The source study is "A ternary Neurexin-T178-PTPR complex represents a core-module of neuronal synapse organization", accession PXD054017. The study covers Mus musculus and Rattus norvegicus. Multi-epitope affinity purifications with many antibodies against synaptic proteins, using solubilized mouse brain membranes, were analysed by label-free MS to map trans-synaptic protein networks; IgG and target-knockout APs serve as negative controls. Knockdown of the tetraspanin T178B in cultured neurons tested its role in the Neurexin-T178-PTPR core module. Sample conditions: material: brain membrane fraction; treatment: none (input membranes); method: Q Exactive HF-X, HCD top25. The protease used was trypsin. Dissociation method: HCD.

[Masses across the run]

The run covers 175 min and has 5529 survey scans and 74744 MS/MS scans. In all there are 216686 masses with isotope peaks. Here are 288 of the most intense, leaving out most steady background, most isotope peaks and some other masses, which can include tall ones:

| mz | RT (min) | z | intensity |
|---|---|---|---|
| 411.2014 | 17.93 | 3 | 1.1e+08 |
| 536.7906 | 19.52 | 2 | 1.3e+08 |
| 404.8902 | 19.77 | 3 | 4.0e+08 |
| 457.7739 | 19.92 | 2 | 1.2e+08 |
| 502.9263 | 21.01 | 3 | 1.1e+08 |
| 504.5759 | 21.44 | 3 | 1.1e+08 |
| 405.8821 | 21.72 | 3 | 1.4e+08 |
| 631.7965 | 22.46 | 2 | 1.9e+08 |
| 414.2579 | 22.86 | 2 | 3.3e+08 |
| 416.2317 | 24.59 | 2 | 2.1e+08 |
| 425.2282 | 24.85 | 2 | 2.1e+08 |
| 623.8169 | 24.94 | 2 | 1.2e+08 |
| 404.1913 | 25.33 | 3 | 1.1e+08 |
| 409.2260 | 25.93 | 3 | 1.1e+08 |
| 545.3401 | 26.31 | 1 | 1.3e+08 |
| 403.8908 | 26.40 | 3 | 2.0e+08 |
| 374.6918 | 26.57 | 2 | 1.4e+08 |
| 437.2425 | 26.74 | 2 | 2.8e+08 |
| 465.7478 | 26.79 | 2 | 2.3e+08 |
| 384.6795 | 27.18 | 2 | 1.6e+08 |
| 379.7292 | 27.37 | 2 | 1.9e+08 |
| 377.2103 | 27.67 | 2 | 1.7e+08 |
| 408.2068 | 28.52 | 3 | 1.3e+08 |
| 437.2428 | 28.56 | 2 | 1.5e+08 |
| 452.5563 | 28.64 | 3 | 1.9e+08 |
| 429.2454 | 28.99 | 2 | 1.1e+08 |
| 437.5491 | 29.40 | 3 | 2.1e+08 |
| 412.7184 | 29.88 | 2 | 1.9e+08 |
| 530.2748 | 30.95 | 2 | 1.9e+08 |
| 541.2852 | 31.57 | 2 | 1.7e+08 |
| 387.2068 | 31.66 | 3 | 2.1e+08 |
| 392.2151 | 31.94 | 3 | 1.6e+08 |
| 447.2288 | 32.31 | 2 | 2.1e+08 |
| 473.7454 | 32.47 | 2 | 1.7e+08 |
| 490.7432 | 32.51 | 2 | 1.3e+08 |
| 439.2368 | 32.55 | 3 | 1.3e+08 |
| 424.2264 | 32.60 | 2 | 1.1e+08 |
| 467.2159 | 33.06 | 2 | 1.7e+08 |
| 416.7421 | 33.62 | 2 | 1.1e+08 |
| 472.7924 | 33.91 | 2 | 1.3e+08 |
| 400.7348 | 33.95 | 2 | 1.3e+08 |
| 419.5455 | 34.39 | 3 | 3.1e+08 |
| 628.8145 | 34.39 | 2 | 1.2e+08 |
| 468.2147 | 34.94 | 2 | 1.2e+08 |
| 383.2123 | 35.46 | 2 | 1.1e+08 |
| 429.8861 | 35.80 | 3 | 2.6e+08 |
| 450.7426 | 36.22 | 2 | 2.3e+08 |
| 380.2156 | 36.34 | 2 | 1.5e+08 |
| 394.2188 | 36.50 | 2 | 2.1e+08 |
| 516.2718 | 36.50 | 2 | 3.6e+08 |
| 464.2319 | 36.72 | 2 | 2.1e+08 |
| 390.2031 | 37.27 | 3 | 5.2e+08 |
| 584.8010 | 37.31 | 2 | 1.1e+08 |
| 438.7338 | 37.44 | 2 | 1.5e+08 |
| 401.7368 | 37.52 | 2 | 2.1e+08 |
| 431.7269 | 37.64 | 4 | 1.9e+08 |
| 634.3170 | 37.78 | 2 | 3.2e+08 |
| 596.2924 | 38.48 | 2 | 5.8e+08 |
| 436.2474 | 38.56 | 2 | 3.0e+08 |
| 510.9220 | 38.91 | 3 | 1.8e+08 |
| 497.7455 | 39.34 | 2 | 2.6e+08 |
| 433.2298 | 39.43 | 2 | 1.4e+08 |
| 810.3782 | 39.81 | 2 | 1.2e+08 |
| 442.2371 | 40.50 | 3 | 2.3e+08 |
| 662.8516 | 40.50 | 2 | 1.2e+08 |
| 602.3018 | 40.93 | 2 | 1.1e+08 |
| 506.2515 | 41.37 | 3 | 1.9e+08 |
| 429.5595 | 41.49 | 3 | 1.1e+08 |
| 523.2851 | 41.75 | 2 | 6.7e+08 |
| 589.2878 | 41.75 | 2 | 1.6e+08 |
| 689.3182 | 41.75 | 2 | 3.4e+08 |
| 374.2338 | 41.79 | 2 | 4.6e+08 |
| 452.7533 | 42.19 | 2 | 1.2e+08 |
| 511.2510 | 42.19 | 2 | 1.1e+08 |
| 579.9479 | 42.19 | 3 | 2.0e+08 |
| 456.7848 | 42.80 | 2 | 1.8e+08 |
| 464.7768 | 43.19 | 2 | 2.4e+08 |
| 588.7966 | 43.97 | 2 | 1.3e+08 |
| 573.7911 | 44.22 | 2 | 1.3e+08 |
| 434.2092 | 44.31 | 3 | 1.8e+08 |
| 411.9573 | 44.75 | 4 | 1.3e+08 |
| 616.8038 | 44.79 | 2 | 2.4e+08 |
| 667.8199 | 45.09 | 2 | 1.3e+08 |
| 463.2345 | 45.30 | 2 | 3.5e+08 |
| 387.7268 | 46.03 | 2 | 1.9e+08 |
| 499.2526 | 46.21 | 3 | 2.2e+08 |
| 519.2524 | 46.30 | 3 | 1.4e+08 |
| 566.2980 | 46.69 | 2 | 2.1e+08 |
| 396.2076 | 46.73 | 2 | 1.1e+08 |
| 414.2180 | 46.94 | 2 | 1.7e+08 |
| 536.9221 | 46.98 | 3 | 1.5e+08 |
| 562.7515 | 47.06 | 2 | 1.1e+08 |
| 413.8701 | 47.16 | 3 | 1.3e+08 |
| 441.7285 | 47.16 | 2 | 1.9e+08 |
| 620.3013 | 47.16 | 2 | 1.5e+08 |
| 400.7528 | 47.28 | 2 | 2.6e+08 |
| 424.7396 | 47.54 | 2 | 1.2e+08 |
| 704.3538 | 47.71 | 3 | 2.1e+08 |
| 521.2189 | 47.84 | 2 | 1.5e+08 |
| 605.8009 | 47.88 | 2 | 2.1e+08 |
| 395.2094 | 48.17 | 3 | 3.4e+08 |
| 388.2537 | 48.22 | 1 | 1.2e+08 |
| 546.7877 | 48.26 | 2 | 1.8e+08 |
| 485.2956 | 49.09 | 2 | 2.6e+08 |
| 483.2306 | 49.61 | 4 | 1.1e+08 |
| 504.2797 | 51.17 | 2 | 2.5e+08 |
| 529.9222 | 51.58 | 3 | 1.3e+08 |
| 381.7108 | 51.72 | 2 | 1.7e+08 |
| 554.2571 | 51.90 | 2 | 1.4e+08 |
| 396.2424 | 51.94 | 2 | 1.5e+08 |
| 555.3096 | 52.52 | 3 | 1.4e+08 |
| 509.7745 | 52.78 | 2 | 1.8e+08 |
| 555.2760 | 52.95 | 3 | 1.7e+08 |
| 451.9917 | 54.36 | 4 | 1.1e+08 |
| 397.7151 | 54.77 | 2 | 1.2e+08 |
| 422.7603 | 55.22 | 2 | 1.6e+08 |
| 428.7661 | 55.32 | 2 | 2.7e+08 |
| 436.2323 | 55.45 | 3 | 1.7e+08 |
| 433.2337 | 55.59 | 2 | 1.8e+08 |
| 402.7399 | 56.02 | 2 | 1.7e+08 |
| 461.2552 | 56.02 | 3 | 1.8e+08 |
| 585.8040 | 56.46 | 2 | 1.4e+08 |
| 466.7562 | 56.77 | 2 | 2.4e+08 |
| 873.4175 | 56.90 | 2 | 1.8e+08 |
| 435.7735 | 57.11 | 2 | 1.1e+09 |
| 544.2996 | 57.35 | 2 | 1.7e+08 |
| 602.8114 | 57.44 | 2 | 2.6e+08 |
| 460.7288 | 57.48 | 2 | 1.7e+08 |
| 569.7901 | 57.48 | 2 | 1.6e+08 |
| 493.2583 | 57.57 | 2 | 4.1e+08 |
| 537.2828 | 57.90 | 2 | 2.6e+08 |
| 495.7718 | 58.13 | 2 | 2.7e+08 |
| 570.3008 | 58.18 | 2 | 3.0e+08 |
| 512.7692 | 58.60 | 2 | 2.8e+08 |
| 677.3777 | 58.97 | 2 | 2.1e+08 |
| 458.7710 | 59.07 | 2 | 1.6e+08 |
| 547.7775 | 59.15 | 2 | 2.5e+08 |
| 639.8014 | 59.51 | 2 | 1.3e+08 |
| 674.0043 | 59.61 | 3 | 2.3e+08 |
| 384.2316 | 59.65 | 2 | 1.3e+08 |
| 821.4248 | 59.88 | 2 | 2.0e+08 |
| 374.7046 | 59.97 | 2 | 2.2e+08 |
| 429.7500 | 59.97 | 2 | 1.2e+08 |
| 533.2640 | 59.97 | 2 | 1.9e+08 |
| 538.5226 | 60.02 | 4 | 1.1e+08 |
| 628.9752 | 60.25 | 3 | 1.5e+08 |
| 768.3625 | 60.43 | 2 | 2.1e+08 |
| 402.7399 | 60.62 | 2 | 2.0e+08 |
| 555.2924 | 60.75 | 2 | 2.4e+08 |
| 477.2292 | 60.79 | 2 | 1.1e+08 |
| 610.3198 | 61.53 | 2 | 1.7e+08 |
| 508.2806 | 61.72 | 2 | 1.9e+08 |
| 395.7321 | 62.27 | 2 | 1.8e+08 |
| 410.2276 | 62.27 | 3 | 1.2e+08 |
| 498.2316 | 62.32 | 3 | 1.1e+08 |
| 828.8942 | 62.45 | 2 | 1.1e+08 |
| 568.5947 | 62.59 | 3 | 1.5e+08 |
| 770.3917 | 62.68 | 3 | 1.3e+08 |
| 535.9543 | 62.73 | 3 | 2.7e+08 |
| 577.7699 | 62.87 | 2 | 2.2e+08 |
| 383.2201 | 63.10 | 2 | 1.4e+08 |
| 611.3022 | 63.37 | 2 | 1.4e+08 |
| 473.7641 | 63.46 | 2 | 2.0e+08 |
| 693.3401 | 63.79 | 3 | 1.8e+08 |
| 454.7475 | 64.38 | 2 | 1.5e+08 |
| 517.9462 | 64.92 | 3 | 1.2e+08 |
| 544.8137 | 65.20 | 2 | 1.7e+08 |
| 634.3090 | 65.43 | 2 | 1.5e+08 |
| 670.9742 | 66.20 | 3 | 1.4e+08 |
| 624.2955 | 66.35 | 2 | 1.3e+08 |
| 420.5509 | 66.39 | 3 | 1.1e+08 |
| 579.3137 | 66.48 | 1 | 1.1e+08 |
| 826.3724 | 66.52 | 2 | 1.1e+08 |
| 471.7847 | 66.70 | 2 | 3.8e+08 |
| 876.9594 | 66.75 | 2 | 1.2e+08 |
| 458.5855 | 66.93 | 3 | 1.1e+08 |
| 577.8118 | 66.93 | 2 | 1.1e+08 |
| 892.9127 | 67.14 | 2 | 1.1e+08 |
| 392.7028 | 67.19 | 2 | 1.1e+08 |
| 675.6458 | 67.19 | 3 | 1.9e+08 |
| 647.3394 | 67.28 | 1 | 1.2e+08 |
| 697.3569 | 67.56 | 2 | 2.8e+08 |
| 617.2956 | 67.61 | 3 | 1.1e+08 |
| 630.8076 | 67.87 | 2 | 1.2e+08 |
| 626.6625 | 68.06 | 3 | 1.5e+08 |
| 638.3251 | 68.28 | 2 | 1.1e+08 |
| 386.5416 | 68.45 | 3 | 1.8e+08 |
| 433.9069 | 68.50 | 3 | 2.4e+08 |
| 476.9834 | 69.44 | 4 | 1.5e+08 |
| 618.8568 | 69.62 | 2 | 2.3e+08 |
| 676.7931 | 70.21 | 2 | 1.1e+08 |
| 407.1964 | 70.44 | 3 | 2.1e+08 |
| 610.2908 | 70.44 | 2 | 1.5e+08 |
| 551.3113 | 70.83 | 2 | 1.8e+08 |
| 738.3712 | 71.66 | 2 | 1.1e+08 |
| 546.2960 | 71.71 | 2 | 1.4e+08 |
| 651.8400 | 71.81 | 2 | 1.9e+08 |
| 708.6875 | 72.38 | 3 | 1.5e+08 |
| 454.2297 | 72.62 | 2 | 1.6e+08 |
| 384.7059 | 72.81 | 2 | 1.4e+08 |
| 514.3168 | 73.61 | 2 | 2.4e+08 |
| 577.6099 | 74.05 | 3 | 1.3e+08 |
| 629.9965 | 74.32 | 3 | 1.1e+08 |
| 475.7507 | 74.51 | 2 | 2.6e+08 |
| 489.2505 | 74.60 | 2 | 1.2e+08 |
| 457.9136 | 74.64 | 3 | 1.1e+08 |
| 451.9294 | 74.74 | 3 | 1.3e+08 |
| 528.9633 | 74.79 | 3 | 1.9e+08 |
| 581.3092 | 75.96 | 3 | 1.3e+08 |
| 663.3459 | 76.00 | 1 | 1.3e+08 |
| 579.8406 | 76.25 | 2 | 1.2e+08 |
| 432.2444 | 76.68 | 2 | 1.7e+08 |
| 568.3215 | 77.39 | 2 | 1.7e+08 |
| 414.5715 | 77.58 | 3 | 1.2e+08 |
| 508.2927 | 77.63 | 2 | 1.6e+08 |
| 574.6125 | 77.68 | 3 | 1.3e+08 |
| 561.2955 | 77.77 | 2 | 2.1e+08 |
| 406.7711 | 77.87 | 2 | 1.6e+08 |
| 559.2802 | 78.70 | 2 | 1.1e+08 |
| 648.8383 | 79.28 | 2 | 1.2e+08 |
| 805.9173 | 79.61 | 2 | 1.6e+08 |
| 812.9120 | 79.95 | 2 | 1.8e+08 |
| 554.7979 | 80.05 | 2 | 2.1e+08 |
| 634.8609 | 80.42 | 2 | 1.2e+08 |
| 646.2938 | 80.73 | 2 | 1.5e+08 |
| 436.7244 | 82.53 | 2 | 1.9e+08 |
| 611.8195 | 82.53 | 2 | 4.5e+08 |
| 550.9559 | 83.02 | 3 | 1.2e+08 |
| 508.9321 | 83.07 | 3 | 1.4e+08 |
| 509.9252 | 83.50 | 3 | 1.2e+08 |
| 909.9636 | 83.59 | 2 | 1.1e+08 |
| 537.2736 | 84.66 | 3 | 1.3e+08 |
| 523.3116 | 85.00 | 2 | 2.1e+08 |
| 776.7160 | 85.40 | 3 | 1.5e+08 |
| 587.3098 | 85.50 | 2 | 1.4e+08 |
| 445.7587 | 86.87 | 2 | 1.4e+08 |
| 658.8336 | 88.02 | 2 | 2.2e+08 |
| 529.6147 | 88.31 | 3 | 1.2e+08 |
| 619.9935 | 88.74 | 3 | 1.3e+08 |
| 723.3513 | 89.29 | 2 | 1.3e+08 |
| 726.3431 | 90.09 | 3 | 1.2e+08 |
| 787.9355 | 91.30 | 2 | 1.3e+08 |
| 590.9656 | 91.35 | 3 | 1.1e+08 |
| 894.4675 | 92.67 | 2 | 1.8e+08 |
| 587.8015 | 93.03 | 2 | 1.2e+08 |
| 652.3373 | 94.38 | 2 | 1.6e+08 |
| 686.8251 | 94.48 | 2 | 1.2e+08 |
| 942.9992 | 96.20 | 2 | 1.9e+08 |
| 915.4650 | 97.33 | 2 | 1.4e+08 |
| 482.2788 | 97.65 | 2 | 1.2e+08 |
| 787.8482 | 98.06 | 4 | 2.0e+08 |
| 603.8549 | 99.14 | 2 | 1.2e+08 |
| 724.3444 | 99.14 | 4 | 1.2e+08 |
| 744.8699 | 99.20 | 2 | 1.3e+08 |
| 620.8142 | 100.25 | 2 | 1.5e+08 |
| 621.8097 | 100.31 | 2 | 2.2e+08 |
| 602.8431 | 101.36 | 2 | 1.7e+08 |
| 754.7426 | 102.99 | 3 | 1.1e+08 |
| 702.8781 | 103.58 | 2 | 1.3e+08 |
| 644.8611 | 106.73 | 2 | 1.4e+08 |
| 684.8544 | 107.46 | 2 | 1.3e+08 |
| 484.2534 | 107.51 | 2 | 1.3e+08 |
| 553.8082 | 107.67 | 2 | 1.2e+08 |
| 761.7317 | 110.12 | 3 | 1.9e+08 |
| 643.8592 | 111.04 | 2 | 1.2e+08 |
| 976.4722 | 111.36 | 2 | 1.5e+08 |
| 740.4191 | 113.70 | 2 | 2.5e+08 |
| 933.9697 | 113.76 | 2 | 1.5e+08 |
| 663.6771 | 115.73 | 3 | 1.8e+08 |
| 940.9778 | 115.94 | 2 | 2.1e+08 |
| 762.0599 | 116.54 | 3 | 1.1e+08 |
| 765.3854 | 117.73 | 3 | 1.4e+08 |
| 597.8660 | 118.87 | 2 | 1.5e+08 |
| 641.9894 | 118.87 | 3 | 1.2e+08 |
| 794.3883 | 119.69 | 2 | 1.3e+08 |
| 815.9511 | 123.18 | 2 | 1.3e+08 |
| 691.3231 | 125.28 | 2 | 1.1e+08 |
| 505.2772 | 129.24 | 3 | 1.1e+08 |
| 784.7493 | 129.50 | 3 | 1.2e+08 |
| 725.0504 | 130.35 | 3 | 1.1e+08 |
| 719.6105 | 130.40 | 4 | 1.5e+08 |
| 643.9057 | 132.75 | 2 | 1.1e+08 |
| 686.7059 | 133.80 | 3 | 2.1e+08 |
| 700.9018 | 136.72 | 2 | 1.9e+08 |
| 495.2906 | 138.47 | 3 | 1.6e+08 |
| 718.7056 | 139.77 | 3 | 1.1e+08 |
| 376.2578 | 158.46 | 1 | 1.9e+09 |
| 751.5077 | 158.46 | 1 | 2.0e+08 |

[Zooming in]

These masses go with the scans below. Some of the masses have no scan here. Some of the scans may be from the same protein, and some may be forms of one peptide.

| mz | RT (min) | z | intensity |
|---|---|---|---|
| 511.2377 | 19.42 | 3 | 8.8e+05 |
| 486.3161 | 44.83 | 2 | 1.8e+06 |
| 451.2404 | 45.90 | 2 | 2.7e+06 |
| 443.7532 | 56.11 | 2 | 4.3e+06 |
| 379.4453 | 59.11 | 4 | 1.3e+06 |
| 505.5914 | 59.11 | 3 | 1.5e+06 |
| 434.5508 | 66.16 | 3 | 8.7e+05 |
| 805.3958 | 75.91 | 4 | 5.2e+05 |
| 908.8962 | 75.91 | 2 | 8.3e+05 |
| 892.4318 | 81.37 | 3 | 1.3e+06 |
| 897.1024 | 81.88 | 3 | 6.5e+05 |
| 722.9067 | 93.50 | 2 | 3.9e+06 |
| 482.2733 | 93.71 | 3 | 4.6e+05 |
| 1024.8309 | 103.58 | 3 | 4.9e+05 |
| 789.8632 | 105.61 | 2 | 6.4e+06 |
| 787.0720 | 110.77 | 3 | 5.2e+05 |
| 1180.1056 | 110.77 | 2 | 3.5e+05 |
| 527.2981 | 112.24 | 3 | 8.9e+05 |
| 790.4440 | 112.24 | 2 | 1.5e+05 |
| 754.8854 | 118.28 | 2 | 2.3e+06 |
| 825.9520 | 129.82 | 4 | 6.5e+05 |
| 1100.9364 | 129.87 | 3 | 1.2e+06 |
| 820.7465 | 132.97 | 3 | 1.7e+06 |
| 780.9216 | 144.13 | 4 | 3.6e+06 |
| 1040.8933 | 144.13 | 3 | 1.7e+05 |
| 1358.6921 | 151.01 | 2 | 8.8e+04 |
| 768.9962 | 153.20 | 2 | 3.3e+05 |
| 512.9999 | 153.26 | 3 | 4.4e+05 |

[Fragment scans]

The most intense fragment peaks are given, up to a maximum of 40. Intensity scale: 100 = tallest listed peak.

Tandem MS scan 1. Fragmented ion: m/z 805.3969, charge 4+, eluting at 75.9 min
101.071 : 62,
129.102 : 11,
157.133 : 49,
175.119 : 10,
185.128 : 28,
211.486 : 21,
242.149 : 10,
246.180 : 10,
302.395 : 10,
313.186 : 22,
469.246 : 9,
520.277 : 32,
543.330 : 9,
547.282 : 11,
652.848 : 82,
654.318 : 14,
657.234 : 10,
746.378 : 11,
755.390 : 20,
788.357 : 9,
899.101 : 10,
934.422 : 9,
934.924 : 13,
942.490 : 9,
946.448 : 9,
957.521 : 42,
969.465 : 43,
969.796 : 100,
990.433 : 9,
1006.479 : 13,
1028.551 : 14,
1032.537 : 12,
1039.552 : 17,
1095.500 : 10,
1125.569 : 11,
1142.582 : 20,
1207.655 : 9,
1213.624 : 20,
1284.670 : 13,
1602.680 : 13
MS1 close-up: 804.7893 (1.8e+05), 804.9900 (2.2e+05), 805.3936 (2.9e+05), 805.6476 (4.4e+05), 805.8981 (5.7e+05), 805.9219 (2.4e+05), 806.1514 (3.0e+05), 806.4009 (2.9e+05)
Call: ALQPDEAEDWPGRPQSHPPAPPVQAPSTSR
Estimated probability: 90%
Source protein: Proline-rich transmembrane protein 3 (Prrt3, Q6PE13)
Fragment ions: 969.796 = y27+++ isotope, 652.848 = y13++, 101.071 = immonium Q, 157.133 = a2+, 969.465 = y27+++, 520.277 = y10++, 185.128 = b2+, 313.186 = b3+, 1039.552 = y10+, 654.318 = b6+, 1006.479 = b18++, 1032.537 = y20++, 1125.569 = y21++, 547.282 = y5+, 746.378 = y7+, 242.149 = int(LQ), 657.234 = int(PDEAED), 175.119 = y1+, 942.490 = y9+, 1207.655 = y12+
Likely co-fragmented peptide: TPQAANAPDLSDAIVK (2+, m/z 805.92): 246.180 = y2+, 469.246 = b5+, 957.521 = y9+, 1028.551 = y10+, 1213.624 = y12+, 1284.670 = y13+

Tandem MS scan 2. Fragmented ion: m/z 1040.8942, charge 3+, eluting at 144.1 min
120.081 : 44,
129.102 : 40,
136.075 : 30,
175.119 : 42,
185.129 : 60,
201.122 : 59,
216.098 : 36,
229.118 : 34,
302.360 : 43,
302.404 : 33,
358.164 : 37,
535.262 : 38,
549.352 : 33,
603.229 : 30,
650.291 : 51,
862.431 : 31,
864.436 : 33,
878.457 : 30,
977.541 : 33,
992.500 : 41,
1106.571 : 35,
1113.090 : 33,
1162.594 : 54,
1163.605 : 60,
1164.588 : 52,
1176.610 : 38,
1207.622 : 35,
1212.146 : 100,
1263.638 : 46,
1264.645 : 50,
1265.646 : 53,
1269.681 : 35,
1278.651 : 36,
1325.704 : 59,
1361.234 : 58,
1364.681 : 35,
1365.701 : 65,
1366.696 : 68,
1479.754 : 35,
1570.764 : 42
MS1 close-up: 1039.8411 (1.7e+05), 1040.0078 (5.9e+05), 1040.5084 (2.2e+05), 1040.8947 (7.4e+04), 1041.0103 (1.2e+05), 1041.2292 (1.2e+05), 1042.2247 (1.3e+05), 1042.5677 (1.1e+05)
Call: LASQANIAQVLAELKEYATEVDVDFVRK
Estimated probability: 90%
Source protein: AP-2 complex subunit beta (Ap2b1, Q9DBG3) (or a close relative)
Fragment ions: 1212.146 = y21++, 1163.605 = b12-NH3+, 185.129 = b2+, 1325.704 = y23++, 1361.234 = y24++, 120.081 = immonium F, 1570.764 = y13+, 129.102 = y1-H2O+, 1176.610 = y20++, 1278.651 = y11+, 216.098 = int(SQ), 1207.622 = y10+, 1106.571 = y9+, 977.541 = y8+, 549.352 = y4+, 1113.090 = b21-H2O++, 878.457 = y7+, 136.075 = immonium Y
Likely co-fragmented peptide: DIEDELTTGLELVDSC[Carbamidomethyl]IR (2+, m/z 1039.51): 175.119 = y1+, 229.118 = b2+, 358.164 = b3+, 535.262 = y4+, 650.291 = y5+, 862.431 = y7+

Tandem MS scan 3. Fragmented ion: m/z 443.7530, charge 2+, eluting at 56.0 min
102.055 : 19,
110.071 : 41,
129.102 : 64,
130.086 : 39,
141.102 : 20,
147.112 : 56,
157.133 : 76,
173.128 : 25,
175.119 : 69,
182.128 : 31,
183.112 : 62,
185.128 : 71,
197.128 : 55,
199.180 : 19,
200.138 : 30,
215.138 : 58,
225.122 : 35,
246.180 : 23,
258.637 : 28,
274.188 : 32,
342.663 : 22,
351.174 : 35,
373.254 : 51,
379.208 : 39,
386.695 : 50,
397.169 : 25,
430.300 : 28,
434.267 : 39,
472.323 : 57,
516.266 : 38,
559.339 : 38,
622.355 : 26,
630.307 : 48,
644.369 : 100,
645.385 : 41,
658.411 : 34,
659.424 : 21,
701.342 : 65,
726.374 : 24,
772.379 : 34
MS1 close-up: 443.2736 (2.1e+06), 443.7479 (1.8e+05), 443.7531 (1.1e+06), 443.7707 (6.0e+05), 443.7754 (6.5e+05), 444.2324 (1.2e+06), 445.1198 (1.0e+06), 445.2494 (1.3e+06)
Call: ELGDVVVR
Estimated probability: 95%
Source protein: Roundabout homolog 2 (Robo2, Q7TPD3)
Fragment ions: 644.369 = y6+, 175.119 = y1+, 215.138 = a2+, 472.323 = y4+, 373.254 = y3+, 225.122 = b2-H2O+, 274.188 = y2+, 397.169 = b4-H2O+, 102.055 = a1+

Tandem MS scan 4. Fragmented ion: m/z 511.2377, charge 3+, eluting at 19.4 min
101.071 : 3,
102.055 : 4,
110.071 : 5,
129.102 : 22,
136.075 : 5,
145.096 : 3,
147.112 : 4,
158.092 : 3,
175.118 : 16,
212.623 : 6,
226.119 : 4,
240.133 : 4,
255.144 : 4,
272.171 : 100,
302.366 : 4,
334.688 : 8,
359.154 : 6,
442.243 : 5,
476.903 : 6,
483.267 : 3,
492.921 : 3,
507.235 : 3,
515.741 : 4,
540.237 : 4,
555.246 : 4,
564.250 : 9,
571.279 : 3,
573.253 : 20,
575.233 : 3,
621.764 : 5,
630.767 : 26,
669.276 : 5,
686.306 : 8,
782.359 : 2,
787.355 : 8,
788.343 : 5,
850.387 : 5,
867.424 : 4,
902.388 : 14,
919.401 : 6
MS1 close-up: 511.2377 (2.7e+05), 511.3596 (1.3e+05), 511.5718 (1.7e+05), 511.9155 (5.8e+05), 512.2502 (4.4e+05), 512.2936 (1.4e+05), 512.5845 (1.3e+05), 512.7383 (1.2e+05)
Call: DGERVETDKDDPR
Estimated probability: 99%
Source protein: Roundabout homolog 2 (Robo2, Q7TPD3)
Fragment ions: 272.171 = y2+, 630.767 = b11++, 573.253 = b10++, 175.118 = y1+, 902.388 = b8+, 564.250 = b10-H2O++, 787.355 = b7+, 686.306 = b6+, 359.154 = int(DKD), 621.764 = b11-H2O++, 669.276 = b6-NH3+, 442.243 = int(GERV), 255.144 = y2-NH3+, 102.055 = immonium E, 515.741 = b9++, 540.237 = b5-NH3+, 507.235 = b9-NH3++, 158.092 = y1-NH3+

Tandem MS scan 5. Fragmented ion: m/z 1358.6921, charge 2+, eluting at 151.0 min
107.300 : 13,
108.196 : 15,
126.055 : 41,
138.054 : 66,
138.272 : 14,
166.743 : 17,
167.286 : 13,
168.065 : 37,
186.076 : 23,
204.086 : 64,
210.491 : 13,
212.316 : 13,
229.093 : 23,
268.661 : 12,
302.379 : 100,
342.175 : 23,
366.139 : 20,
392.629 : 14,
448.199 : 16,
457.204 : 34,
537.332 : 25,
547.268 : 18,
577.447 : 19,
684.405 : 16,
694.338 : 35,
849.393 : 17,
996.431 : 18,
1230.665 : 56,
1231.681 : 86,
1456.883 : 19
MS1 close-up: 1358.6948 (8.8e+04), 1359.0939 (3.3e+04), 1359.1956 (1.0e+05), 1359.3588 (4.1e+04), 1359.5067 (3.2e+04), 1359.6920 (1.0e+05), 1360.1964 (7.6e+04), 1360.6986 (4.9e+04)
Call: NNIDVFYFSC[Carbamidomethyl]LIPLNVLFVEDGK
Estimated probability: 90%
Source protein: AP-2 complex subunit beta (Ap2b1, Q9DBG3)
Fragment ions: 1230.665 = y11+, 694.338 = y6+, 457.204 = b4+, 537.332 = int(PLNVL), 229.093 = b2+, 342.175 = b3+, 996.431 = b8-NH3+, 547.268 = y5+, 684.405 = int(PLNVLF), 448.199 = y4+

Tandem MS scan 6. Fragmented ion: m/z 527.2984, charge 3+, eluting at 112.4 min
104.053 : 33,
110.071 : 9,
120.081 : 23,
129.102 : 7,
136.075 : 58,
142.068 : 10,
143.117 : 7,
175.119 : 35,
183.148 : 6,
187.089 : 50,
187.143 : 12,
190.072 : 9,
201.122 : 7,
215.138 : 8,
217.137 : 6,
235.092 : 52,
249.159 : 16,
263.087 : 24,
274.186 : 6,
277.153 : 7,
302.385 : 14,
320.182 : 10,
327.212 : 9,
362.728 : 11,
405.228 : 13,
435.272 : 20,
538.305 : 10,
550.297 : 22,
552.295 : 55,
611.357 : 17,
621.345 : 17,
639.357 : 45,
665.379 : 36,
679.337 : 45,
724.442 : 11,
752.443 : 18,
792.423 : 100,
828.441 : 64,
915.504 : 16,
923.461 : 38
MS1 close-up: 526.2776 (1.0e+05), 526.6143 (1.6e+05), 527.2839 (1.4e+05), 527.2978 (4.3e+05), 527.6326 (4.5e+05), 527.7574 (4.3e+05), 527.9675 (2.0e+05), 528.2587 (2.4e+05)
Call: GLRPNTIYLFMVR
Estimated probability: 99%
Source protein: Roundabout homolog 2 (Robo2, Q7TPD3)
Fragment ions: 828.441 = y6+, 136.075 = immonium Y, 552.295 = y4+, 639.357 = b6+, 665.379 = y5+, 175.119 = y1+, 104.053 = immonium M, 120.081 = immonium F, 752.443 = b7+, 621.345 = b6-H2O+, 611.357 = a6+, 249.159 = int(IY-CO), 915.504 = b8+, 405.228 = y3+, 187.143 = int(TI-CO), 724.442 = a7+, 538.305 = b5+, 320.182 = b6++, 327.212 = b3+, 215.138 = int(TI), 277.153 = int(IY), 143.117 = a2+, 274.186 = y2+

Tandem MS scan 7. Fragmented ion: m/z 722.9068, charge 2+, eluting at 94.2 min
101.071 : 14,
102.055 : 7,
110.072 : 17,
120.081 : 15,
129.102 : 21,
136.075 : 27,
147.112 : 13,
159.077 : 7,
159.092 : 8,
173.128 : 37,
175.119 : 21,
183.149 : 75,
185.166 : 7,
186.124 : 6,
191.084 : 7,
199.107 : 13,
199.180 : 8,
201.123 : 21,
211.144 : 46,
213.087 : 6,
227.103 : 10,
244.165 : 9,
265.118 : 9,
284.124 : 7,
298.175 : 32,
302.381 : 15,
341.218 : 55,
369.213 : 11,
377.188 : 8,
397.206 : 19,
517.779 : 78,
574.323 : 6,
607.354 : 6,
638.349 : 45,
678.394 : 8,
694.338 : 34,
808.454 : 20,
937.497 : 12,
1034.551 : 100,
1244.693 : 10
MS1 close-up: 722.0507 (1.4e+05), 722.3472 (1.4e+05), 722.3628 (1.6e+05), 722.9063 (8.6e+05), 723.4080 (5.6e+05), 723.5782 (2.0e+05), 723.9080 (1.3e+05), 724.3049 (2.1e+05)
Call: SLPLPEGLPAEPPK
Estimated probability: 99%
Source protein: Proline-rich transmembrane protein 3 (Prrt3, Q6PE13)
Fragment ions: 1034.551 = y10+, 517.779 = y10++, 183.149 = int(LP-CO), 341.218 = y3+, 211.144 = int(LP), 638.349 = y6+, 173.128 = a2+, 298.175 = b3+, 129.102 = y1-H2O+, 201.123 = b2+, 808.454 = y8+, 397.206 = int(LPEG), 147.112 = y1+, 199.107 = int(PE-CO), 937.497 = y9+, 227.103 = int(PE), 1244.693 = y12+, 244.165 = y2+, 102.055 = immonium E, 284.124 = int(PEG), 574.323 = y11++

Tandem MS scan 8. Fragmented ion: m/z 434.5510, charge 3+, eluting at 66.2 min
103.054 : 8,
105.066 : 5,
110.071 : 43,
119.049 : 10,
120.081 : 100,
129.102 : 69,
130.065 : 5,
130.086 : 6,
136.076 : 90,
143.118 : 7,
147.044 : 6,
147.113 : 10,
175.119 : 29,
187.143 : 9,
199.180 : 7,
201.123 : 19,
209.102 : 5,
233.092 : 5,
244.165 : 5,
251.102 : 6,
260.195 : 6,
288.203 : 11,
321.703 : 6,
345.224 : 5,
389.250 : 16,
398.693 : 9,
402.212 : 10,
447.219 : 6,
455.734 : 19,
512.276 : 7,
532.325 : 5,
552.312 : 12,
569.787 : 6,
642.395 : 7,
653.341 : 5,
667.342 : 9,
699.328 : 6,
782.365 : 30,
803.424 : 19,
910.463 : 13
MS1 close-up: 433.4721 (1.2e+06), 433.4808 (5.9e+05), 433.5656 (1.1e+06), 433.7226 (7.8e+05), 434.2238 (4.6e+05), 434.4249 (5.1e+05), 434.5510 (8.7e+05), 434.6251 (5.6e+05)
Call: YDIKDDYTLR
Estimated probability: 99%
Source protein: Roundabout homolog 2 (Robo2, Q7TPD3)
Fragment ions: 136.076 = immonium Y, 782.365 = y6+, 175.119 = y1+, 455.734 = y7++, 389.250 = y3+, 910.463 = y7+, 552.312 = y4+, 288.203 = y2+, 667.342 = y5+, 512.276 = y8++, 251.102 = a2+, 569.787 = y9++, 447.219 = y7-NH3++

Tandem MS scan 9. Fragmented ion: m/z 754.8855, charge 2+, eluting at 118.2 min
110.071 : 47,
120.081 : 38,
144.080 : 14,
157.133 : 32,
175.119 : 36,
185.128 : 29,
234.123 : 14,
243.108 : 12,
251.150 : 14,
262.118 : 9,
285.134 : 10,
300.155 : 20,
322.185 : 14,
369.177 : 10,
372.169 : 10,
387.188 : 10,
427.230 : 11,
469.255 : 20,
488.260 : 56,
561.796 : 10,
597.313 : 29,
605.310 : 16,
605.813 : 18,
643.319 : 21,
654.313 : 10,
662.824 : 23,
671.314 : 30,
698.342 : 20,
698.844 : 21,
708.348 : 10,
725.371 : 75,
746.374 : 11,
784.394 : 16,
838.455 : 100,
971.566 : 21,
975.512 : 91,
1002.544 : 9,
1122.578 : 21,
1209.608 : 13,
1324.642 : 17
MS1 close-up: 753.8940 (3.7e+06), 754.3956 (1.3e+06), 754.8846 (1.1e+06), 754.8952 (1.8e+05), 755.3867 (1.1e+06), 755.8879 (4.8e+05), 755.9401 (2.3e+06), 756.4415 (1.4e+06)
Call: MALATLC[Carbamidomethyl]GGKIMDK
Estimated probability: 60%
Close rivals: ALDSARKMSSNSNK, 10%
Another sequence also explains some of the peaks.
Source protein: Dystrobrevin alpha (Dtna, Q9D2N4), if the peptide is right
Fragment ions (first sequence): 488.260 = b5+, 597.313 = y11++, 1122.578 = y10+, 746.374 = prec-NH3++, 561.796 = y10++

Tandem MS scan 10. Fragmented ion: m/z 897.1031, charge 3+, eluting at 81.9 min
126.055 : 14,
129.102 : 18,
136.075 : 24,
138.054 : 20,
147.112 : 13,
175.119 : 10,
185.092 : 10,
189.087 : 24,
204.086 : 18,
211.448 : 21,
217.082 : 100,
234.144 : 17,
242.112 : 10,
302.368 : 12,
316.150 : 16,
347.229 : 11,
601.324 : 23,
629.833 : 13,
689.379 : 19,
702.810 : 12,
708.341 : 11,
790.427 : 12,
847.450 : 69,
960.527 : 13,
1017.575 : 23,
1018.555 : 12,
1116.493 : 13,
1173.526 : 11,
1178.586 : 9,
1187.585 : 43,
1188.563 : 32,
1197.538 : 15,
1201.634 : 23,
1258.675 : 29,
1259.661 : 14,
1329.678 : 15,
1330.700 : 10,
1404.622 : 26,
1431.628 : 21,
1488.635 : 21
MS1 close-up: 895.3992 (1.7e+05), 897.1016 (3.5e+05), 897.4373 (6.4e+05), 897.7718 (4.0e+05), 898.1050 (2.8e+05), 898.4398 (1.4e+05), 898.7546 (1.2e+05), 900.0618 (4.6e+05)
Call: SEVPERPNNC[Propionamide]YAGPSGLGTGGLDISK
Estimated probability: 65%
Source protein: Proline-rich transmembrane protein 3 (Prrt3, Q6PE13), if the peptide is right
Fragment ions: 217.082 = b2+, 847.450 = y9+, 1187.585 = y23++, 1258.675 = y14+, 189.087 = a2+, 136.075 = immonium Y, 1201.634 = y13+, 601.324 = y13++, 1017.575 = y11+, 1431.628 = b12+, 1488.635 = b13+, 689.379 = y7+, 129.102 = y1-H2O+, 234.144 = y2+, 316.150 = b3+, 1197.538 = b10+, 1329.678 = y15+, 1259.661 = y14+ isotope, 960.527 = y10+, 629.833 = y14++, 147.112 = y1+, 790.427 = y8+, 347.229 = y3+, 708.341 = int(PERPNN), 242.112 = int(GPS), 185.092 = int(PS), 1330.700 = y15+ isotope, 1178.586 = y23-H2O++

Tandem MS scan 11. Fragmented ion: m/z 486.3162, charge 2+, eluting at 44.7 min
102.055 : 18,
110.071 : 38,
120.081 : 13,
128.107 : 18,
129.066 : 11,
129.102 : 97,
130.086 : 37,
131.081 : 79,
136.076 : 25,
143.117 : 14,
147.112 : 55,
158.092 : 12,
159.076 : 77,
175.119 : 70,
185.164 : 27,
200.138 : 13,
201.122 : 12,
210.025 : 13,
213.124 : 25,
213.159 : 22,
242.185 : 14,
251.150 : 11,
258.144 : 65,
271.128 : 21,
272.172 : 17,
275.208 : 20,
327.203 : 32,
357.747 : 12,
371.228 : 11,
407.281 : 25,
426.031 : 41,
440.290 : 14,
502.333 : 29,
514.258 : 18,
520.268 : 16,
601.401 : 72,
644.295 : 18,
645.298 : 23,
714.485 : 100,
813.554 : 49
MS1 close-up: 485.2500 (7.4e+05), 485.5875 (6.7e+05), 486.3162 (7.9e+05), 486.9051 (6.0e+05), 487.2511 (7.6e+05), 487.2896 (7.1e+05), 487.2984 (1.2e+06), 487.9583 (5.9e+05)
Call: SAVLVNLKK
Estimated probability: 99%
Source protein: Roundabout homolog 2 (Robo2, Q7TPD3)
Fragment ions: 714.485 = y6+, 129.102 = y1-H2O+, 131.081 = a2+, 159.076 = b2+, 601.401 = y5+, 258.144 = b3+, 147.112 = y1+, 813.554 = y7+, 130.086 = y1-NH3+, 327.203 = int(LVN), 502.333 = y4+, 185.164 = int(VL-CO), 407.281 = y7++, 213.159 = int(VL), 275.208 = y2+, 242.185 = int(LK), 440.290 = int(LVNL), 357.747 = y6++, 371.228 = b4+

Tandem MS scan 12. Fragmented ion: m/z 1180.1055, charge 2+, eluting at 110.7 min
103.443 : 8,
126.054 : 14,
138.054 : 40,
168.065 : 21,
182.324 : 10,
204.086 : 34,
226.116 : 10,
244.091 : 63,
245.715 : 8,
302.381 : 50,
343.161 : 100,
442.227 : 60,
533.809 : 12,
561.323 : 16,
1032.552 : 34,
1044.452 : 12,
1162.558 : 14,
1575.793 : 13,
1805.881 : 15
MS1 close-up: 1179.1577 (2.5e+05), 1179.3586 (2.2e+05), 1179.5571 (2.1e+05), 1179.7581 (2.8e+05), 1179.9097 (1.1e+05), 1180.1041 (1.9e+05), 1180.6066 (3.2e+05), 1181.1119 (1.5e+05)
Call: NEVVITENNNSITEQITDVVK
Estimated probability: 90%
Source protein: Roundabout homolog 2 (Robo2, Q7TPD3)
Fragment ions: 343.161 = b3+, 244.091 = b2+, 442.227 = b4+, 1032.552 = y9+, 561.323 = y5+

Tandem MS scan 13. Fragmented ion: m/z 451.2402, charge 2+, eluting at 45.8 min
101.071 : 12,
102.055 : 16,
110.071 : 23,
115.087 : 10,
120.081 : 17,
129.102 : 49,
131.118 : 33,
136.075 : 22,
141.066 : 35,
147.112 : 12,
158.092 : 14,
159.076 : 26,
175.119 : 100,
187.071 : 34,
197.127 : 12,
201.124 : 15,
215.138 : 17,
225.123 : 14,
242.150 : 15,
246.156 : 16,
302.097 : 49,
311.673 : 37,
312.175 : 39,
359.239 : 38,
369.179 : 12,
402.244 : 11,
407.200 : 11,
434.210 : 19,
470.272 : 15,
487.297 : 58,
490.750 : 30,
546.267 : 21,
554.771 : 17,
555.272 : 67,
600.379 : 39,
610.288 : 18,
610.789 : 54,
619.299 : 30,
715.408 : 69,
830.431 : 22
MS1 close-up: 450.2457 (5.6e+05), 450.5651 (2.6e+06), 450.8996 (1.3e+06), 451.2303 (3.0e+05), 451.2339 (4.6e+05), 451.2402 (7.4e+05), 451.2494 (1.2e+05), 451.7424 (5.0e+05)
Call: ADDLQLAR
Estimated probability: 99%
Source protein: Proline-rich transmembrane protein 3 (Prrt3, Q6PE13)
Fragment ions: 175.119 = y1+, 715.408 = y6+, 487.297 = y4+, 302.097 = b3+, 600.379 = y5+, 359.239 = y3+, 187.071 = b2+, 159.076 = a2+, 830.431 = y7+, 246.156 = y2+, 242.150 = int(LQ), 470.272 = y4-NH3+, 158.092 = y1-NH3+, 101.071 = immonium Q

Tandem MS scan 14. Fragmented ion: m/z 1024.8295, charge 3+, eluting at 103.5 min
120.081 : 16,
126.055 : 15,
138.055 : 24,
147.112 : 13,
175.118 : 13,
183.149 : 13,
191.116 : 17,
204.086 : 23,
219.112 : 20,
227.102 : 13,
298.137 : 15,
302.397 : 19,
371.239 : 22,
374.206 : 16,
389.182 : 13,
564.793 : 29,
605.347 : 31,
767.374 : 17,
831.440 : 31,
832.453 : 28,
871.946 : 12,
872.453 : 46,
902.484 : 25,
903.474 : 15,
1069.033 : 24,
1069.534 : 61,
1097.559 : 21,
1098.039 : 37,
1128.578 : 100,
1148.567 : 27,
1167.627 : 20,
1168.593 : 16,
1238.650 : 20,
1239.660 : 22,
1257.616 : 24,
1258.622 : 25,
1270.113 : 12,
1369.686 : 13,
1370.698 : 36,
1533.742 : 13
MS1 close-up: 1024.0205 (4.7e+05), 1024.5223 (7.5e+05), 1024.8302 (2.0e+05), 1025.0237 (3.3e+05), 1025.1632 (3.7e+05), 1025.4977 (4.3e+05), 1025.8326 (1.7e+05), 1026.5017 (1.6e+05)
Call: AFTSQGWTGPPDSQELLEPEAPEPHPVR
Estimated probability: 90%
Source protein: Proline-rich transmembrane protein 3 (Prrt3, Q6PE13)
Fragment ions: 1128.578 = y10+, 1069.534 = y19++ isotope, 1370.698 = y12+, 831.440 = y7+, 605.347 = y5+, 564.793 = y10++, 832.453 = y7+ isotope, 1258.622 = y11+ isotope, 902.484 = y8+, 1069.033 = y19++, 1257.616 = y11+, 371.239 = y3+, 219.112 = b2+, 191.116 = a2+, 120.081 = immonium F, 298.137 = int(PEA), 903.474 = y8+ isotope, 389.182 = b4-H2O+, 227.102 = int(EP), 175.118 = y1+

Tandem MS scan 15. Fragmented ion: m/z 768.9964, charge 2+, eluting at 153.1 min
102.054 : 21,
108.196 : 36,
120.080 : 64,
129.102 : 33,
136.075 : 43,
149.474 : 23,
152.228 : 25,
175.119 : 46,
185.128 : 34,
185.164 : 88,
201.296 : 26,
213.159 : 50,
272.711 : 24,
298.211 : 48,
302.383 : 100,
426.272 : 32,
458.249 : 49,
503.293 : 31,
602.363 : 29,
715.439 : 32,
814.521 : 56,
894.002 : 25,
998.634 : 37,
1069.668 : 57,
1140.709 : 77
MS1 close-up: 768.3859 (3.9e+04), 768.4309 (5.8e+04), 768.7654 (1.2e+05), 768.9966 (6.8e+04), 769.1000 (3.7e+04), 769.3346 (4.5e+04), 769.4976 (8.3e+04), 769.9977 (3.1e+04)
Call: LALVAAALVLVASGLR
Estimated probability: 99%
Source protein: Proline-rich transmembrane protein 3 (Prrt3, Q6PE13)
Fragment ions: 185.164 = int(LV-CO), 1140.709 = y12+, 1069.668 = y11+, 814.521 = y8+, 213.159 = int(LV), 298.211 = b3+, 175.119 = y1+, 998.634 = y10+, 185.128 = b2+, 715.439 = y7+, 503.293 = y5+, 602.363 = y6+

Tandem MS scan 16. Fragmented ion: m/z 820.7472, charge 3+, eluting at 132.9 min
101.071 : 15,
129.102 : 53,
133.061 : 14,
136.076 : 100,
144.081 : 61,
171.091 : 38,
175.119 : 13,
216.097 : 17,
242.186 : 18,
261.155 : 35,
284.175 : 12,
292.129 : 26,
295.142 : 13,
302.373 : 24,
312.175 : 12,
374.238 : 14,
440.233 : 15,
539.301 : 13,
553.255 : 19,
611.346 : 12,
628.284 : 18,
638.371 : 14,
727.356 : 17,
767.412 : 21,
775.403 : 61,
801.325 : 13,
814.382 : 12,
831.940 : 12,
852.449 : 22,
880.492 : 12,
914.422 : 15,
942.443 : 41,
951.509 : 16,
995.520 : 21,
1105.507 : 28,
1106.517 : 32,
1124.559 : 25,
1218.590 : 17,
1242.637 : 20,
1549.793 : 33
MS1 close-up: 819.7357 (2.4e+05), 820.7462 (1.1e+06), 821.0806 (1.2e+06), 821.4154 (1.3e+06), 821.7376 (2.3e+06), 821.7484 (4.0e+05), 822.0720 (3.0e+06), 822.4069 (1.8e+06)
Call: C[Propionamide]RAPEVSQYIYQVYDSILKN
Estimated probability: 70%
Source protein: AP-2 complex subunit beta (Ap2b1, Q9DBG3), if the peptide is right
Fragment ions: 136.076 = immonium Y, 942.443 = b8+, 261.155 = y2+, 1106.517 = b9+ isotope, 1105.507 = b9+, 852.449 = y7+, 1242.637 = y10+, 553.255 = b9++, 628.284 = b5+, 1218.590 = b10+, 727.356 = b6+, 951.509 = y8+, 101.071 = immonium Q, 133.061 = y1+, 374.238 = y3+, 814.382 = b7+

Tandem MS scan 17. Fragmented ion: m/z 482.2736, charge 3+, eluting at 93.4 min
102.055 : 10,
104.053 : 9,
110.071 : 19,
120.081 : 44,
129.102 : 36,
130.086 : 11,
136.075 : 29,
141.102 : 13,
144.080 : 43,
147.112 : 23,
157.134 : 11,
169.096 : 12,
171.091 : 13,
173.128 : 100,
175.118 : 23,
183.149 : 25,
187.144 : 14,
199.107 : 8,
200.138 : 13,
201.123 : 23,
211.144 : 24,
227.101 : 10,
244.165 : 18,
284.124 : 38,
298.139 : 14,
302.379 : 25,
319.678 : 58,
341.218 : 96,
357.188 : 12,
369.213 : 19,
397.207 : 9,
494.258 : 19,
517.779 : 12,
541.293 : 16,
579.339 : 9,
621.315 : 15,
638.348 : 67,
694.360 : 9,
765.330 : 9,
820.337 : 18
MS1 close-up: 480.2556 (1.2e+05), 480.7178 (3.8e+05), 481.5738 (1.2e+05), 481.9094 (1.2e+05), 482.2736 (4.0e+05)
Same neutral mass as scan 7, at another charge. Shared peaks include that scan's b2+, y1+, y2+, y3+, y6+ and y10++.
Call: SLPLPEGLPAEPPK
Estimated probability: 99%
Source protein: Proline-rich transmembrane protein 3 (Prrt3, Q6PE13)
Fragment ions: 173.128 = a2+, 341.218 = y3+, 638.348 = y6+, 319.678 = y6++, 284.124 = int(PEG), 129.102 = y1-H2O+, 183.149 = int(LP-CO), 211.144 = int(LP), 147.112 = y1+, 201.123 = b2+, 494.258 = int(PLPEG), 244.165 = y2+, 541.293 = y5+, 298.139 = int(PAE), 141.102 = int(PA-CO), 169.096 = int(PA), 517.779 = y10++, 130.086 = y1-NH3+, 102.055 = immonium E, 227.101 = int(PE), 397.207 = int(LPEG), 199.107 = int(PE-CO)

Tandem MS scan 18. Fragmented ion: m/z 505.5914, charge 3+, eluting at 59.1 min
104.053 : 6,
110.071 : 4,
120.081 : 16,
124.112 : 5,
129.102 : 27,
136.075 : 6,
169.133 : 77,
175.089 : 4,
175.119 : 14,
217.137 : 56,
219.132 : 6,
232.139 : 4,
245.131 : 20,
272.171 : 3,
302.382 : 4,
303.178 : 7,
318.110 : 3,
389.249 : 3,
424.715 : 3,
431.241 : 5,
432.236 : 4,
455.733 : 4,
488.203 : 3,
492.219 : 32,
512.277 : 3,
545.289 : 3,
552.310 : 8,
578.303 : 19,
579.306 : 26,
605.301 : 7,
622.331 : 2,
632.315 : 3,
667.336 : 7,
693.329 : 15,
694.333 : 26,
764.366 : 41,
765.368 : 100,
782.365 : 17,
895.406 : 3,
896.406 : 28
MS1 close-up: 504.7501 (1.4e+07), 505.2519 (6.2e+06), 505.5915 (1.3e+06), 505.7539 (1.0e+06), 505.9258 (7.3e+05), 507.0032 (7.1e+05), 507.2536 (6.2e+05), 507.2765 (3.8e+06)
Against scan 8, the neutral mass is about 213.12 Da heavier. Shared peaks include scan 8's y1+, y3+, y4+, y5+, y6+, y7++ and y8++.
Call: GRYDIKDDYTLR
Estimated probability: 99%
Source protein: Roundabout homolog 2 (Robo2, Q7TPD3)
Fragment ions: 492.219 = b4+, 782.365 = y6+, 175.119 = y1+, 552.310 = y4+, 667.336 = y5+, 605.301 = b5+, 136.075 = immonium Y, 455.733 = y7++, 389.249 = y3+, 512.277 = y8++, 424.715 = b7++
Likely co-fragmented peptide: LMADFQAGR (2+, m/z 504.75): 232.139 = y2+, 245.131 = b2+, 303.178 = y3+, 578.303 = y5+, 693.329 = y6+, 764.366 = y7+, 895.406 = y8+

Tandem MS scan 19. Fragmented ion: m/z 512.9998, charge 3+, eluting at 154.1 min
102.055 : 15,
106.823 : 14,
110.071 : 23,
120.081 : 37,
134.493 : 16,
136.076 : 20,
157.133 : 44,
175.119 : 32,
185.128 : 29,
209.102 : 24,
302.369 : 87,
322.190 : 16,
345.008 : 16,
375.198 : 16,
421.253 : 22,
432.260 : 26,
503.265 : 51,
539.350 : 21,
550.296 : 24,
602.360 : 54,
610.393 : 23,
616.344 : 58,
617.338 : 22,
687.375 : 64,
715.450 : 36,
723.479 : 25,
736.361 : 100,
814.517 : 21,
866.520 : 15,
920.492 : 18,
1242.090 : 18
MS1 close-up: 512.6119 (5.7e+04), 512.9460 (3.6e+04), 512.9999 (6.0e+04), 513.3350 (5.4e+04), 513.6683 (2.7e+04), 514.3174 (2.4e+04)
Same neutral mass as scan 15, in a different charge state. The peaks in common include scan 15's b2+, y1+, y6+, y7+ and y8+.
Call: LALVAAALVLVASGLR
Estimated probability: 99%
Source protein: Proline-rich transmembrane protein 3 (Prrt3, Q6PE13)
Fragment ions: 602.360 = y6+, 157.133 = a2+, 715.450 = y7+, 175.119 = y1+, 185.128 = b2+, 432.260 = y4+, 723.479 = b8+, 610.393 = b7+, 539.350 = b6+, 814.517 = y8+
Likely co-fragmented peptide: HALVEADIAIQAER (3+, m/z 512.61): 209.102 = b2+, 322.190 = b3+, 375.198 = y3+, 421.253 = b4+, 503.265 = y4+, 550.296 = b5+, 616.344 = y5+, 687.375 = y6+, 736.361 = b7+, 920.492 = b9+

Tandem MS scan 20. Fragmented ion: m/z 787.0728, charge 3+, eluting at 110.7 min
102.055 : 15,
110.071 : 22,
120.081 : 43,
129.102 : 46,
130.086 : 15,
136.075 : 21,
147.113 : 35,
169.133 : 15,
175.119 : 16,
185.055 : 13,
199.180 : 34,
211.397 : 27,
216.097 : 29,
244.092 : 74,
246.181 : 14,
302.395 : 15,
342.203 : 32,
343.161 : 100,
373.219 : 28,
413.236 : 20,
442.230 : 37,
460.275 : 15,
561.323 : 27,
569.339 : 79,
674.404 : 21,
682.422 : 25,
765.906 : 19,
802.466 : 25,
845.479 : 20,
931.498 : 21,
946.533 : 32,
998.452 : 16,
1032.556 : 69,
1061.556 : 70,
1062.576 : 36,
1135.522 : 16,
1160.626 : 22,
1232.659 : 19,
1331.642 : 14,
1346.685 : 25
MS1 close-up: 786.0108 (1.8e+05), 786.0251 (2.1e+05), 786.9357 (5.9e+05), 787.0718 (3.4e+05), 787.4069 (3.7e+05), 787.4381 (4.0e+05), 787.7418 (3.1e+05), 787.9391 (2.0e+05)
The same neutral mass as scan 12, at another charge and at about the same time. The peaks in common include scan 12's b2+, b3+, b4+, y5+ and y9+.
Call: NEVVITENNNSITEQITDVVK
Estimated probability: 99%
Source protein: Roundabout homolog 2 (Robo2, Q7TPD3)
Fragment ions: 343.161 = b3+, 244.092 = b2+, 1032.556 = y9+, 129.102 = y1-H2O+, 442.230 = b4+, 147.113 = y1+, 216.097 = a2+, 561.323 = y5+, 802.466 = y7+, 674.404 = y6+, 460.275 = y4+, 102.055 = immonium E, 130.086 = y1-NH3+, 246.181 = y2+
Likely co-fragmented peptide: LLDAVDTYIPVPTR (2+, m/z 786.94): 175.119 = y1+, 342.203 = b3+, 373.219 = y3+, 413.236 = b4+, 569.339 = y5+, 682.422 = y6+, 845.479 = y7+, 946.533 = y8+, 1061.556 = y9+, 1160.626 = y10+, 1346.685 = y12+

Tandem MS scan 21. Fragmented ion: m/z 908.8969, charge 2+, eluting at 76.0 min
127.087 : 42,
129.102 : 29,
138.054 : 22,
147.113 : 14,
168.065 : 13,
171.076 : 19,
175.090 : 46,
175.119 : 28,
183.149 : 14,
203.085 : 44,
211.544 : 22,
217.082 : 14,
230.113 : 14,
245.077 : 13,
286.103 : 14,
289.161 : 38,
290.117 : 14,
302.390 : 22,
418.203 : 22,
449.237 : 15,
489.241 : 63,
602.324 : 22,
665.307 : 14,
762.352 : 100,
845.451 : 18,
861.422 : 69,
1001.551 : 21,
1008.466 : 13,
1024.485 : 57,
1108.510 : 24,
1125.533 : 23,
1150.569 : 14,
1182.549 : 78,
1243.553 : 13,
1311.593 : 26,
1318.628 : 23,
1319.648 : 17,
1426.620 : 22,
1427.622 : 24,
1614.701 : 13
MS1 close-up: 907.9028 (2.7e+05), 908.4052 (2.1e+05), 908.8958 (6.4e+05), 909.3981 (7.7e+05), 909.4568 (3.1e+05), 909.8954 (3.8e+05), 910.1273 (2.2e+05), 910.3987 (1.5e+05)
Call: AMSTDEGTYVC[Carbamidomethyl]IAENR
Estimated probability: 99%
Source protein: Roundabout homolog 2 (Robo2, Q7TPD3)
Fragment ions: 762.352 = y6+, 1182.549 = y10+, 861.422 = y7+, 489.241 = y4+, 1024.485 = y8+, 175.090 = a2+, 203.085 = b2+, 289.161 = y2+, 175.119 = y1+, 1311.593 = y11+, 1108.510 = y9-NH3+, 1427.622 = y12+ isotope, 1125.533 = y9+, 602.324 = y5+, 418.203 = y3+, 1426.620 = y12+, 217.082 = int(TD), 290.117 = b3+, 1614.701 = y14+, 245.077 = int(DE)

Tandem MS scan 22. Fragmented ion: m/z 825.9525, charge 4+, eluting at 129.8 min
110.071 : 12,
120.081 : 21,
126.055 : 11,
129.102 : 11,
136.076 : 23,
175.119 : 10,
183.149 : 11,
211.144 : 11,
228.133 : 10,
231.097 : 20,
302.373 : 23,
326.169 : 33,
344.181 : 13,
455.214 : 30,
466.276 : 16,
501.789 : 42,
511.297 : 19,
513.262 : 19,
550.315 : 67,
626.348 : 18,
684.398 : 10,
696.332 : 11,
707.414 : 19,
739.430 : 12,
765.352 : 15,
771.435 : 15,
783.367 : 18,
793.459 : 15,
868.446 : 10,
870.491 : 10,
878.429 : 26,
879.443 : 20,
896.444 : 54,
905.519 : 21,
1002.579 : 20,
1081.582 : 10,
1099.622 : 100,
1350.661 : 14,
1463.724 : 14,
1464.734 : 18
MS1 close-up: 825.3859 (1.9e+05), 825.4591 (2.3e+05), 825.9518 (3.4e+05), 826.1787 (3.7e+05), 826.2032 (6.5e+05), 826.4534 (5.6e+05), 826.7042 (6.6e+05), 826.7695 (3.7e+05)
Call: HGLSSVDSLPLDELPSTVQLLPPPTPVPAPAR
Estimated probability: 90%
Source protein: Proline-rich transmembrane protein 3 (Prrt3, Q6PE13)
Fragment ions: 1099.622 = y11+, 550.315 = y11++, 896.444 = b9+, 501.789 = y10++, 326.169 = int(PLD), 455.214 = int(PLDE), 878.429 = b9-H2O+, 905.519 = y9+, 1002.579 = y10+, 879.443 = b9-H2O+ isotope, 513.262 = int(PSTVQ), 707.414 = y7+, 511.297 = y5+, 626.348 = int(PSTVQL), 1464.734 = b14+ isotope, 783.367 = b8+, 765.352 = b8-H2O+, 1350.661 = b13+, 1463.724 = b14+, 110.071 = immonium H, 696.332 = b7+, 211.144 = int(LP), 183.149 = int(LP-CO), 175.119 = y1+, 228.133 = int(VQ), 868.446 = a9+

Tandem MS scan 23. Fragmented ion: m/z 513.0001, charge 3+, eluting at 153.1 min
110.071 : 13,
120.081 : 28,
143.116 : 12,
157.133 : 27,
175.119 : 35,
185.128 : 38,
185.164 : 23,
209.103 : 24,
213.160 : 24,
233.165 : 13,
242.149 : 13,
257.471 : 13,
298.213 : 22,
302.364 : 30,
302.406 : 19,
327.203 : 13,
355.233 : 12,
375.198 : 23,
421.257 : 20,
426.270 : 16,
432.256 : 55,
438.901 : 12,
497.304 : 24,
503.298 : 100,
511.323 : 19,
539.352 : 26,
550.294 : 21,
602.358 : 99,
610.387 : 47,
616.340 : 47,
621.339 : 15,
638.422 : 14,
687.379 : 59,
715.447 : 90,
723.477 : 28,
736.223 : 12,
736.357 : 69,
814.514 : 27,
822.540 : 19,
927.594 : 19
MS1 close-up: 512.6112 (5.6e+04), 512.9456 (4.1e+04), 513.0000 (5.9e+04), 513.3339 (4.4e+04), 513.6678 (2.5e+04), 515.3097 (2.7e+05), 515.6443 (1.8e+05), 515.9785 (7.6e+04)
The same neutral mass as scan 15, in a different charge state and at about the same time. Shared peaks include that scan's b2+, b3+, y1+, y5+, y6+, y7+ and y8+.
Call: LALVAAALVLVASGLR
Estimated probability: 99%
Source protein: Proline-rich transmembrane protein 3 (Prrt3, Q6PE13)
Fragment ions: 503.298 = y5+, 602.358 = y6+, 715.447 = y7+, 432.256 = y4+, 610.387 = b7+, 185.128 = b2+, 175.119 = y1+, 723.477 = b8+, 814.514 = y8+, 157.133 = a2+, 539.352 = b6+, 213.160 = int(LV), 185.164 = int(LV-CO), 298.213 = b3+, 822.540 = b9+, 927.594 = y9+, 327.203 = int(AAAL), 242.149 = int(VAA), 355.233 = int(ALVA)

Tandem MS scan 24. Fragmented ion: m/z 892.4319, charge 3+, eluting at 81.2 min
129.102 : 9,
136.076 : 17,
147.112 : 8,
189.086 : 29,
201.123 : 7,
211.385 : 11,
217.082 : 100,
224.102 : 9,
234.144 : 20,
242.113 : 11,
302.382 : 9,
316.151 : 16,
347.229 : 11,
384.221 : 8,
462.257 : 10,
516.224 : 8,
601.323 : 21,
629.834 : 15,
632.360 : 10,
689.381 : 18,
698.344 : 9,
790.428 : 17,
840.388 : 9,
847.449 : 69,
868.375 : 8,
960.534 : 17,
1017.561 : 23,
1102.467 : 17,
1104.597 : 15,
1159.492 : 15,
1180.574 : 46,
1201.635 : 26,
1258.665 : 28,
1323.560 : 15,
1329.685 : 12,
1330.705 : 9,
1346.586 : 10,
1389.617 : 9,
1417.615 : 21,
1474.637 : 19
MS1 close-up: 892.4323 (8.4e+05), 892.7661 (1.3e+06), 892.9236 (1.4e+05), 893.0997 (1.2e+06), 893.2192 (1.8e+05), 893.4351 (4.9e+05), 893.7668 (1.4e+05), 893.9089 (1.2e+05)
Call: SEVPERPNNC[Carbamidomethyl]YAGPSGLGTGGLDISK
Estimated probability: 99%
Source protein: Proline-rich transmembrane protein 3 (Prrt3, Q6PE13)
Fragment ions: 217.082 = b2+, 847.449 = y9+, 1180.574 = y23++, 189.086 = a2+, 1258.665 = y14+, 1201.635 = y13+, 1017.561 = y11+, 601.323 = y13++, 1417.615 = b12+, 234.144 = y2+, 1474.637 = b13+, 689.381 = y7+, 960.534 = y10+, 136.076 = immonium Y, 790.428 = y8+, 316.151 = b3+, 1104.597 = y12+, 629.834 = y14++, 1329.685 = y15+, 242.113 = int(GPS), 347.229 = y3+, 1346.586 = b11+, 462.257 = y4+, 632.360 = y6+, 698.344 = b6+, 129.102 = y1-H2O+, 1389.617 = a12+, 1330.705 = y15+ isotope, 224.102 = int(GPS-H2O), 147.112 = y1+, 201.123 = int(IS)

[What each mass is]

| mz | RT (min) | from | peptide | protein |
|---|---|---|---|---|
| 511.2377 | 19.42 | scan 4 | DGERVETDKDDPR | Robo2 |
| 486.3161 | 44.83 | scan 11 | SAVLVNLKK | Robo2 |
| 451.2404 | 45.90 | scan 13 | ADDLQLAR | Prrt3 |
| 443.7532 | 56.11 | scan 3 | ELGDVVVR | Robo2 |
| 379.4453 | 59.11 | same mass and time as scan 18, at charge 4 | GRYDIKDDYTLR | Robo2 |
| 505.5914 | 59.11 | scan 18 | GRYDIKDDYTLR | Robo2 |
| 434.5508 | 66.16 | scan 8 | YDIKDDYTLR | Robo2 |
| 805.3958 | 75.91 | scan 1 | ALQPDEAEDWPGRPQSHPPAPPVQAPSTSR | Prrt3 |
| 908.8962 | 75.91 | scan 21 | AMSTDEGTYVC[Carbamidomethyl]IAENR | Robo2 |
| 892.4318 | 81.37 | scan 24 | SEVPERPNNC[Carbamidomethyl]YAGPSGLGTGGLDISK | Prrt3 |
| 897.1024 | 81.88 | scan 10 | SEVPERPNNC[Propionamide]YAGPSGLGTGGLDISK (uncertain) | Prrt3, if the peptide is right |
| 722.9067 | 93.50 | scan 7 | SLPLPEGLPAEPPK | Prrt3 |
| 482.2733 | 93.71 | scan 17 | SLPLPEGLPAEPPK | Prrt3 |
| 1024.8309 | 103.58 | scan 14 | AFTSQGWTGPPDSQELLEPEAPEPHPVR | Prrt3 |
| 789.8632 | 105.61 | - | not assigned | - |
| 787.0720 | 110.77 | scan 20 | NEVVITENNNSITEQITDVVK | Robo2 |
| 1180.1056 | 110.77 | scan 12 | NEVVITENNNSITEQITDVVK | Robo2 |
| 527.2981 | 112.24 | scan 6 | GLRPNTIYLFMVR | Robo2 |
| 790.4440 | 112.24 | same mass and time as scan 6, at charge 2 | GLRPNTIYLFMVR | Robo2 |
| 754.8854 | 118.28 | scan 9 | MALATLC[Carbamidomethyl]GGKIMDK (uncertain) | Dtna, if the peptide is right |
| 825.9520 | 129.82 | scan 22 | HGLSSVDSLPLDELPSTVQLLPPPTPVPAPAR | Prrt3 |
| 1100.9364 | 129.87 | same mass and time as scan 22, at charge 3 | HGLSSVDSLPLDELPSTVQLLPPPTPVPAPAR | Prrt3 |
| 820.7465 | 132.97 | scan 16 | C[Propionamide]RAPEVSQYIYQVYDSILKN (uncertain) | Ap2b1, if the peptide is right |
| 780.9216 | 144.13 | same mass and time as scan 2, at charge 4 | LASQANIAQVLAELKEYATEVDVDFVRK | Ap2b1 (or a close relative) |
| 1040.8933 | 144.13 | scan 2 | LASQANIAQVLAELKEYATEVDVDFVRK | Ap2b1 (or a close relative) |
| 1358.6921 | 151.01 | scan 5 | NNIDVFYFSC[Carbamidomethyl]LIPLNVLFVEDGK | Ap2b1 |
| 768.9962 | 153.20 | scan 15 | LALVAAALVLVASGLR | Prrt3 |
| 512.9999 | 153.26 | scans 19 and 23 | LALVAAALVLVASGLR | Prrt3 |

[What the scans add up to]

- Scans 1, 7, 13, 14, 15, 17, 19, 22, 23 and 24: 7 peptides of Proline-rich transmembrane protein 3 (Prrt3, Q6PE13). These scans cover residues 103-138, 269-282, 377-406, 492-507, 717-742 and 913-944 of its 971 residues. Scan 10 may belong here too.
- Scans 2 and 5: 2 peptides of AP-2 complex subunit beta (Ap2b1, Q9DBG3). These scans cover residues 345-372 and 809-831 of its 937 residues. 1 of the peptides could also come from a close relative. Scan 16 may belong here too.
- Scans 3, 4, 6, 8, 11, 12, 18, 20 and 21: 8 peptides of Roundabout homolog 2 (Robo2, Q7TPD3). These scans cover residues 67-79, 268-279, 283-298, 588-600, 637-644, 700-708 and 841-861 of its 1470 residues.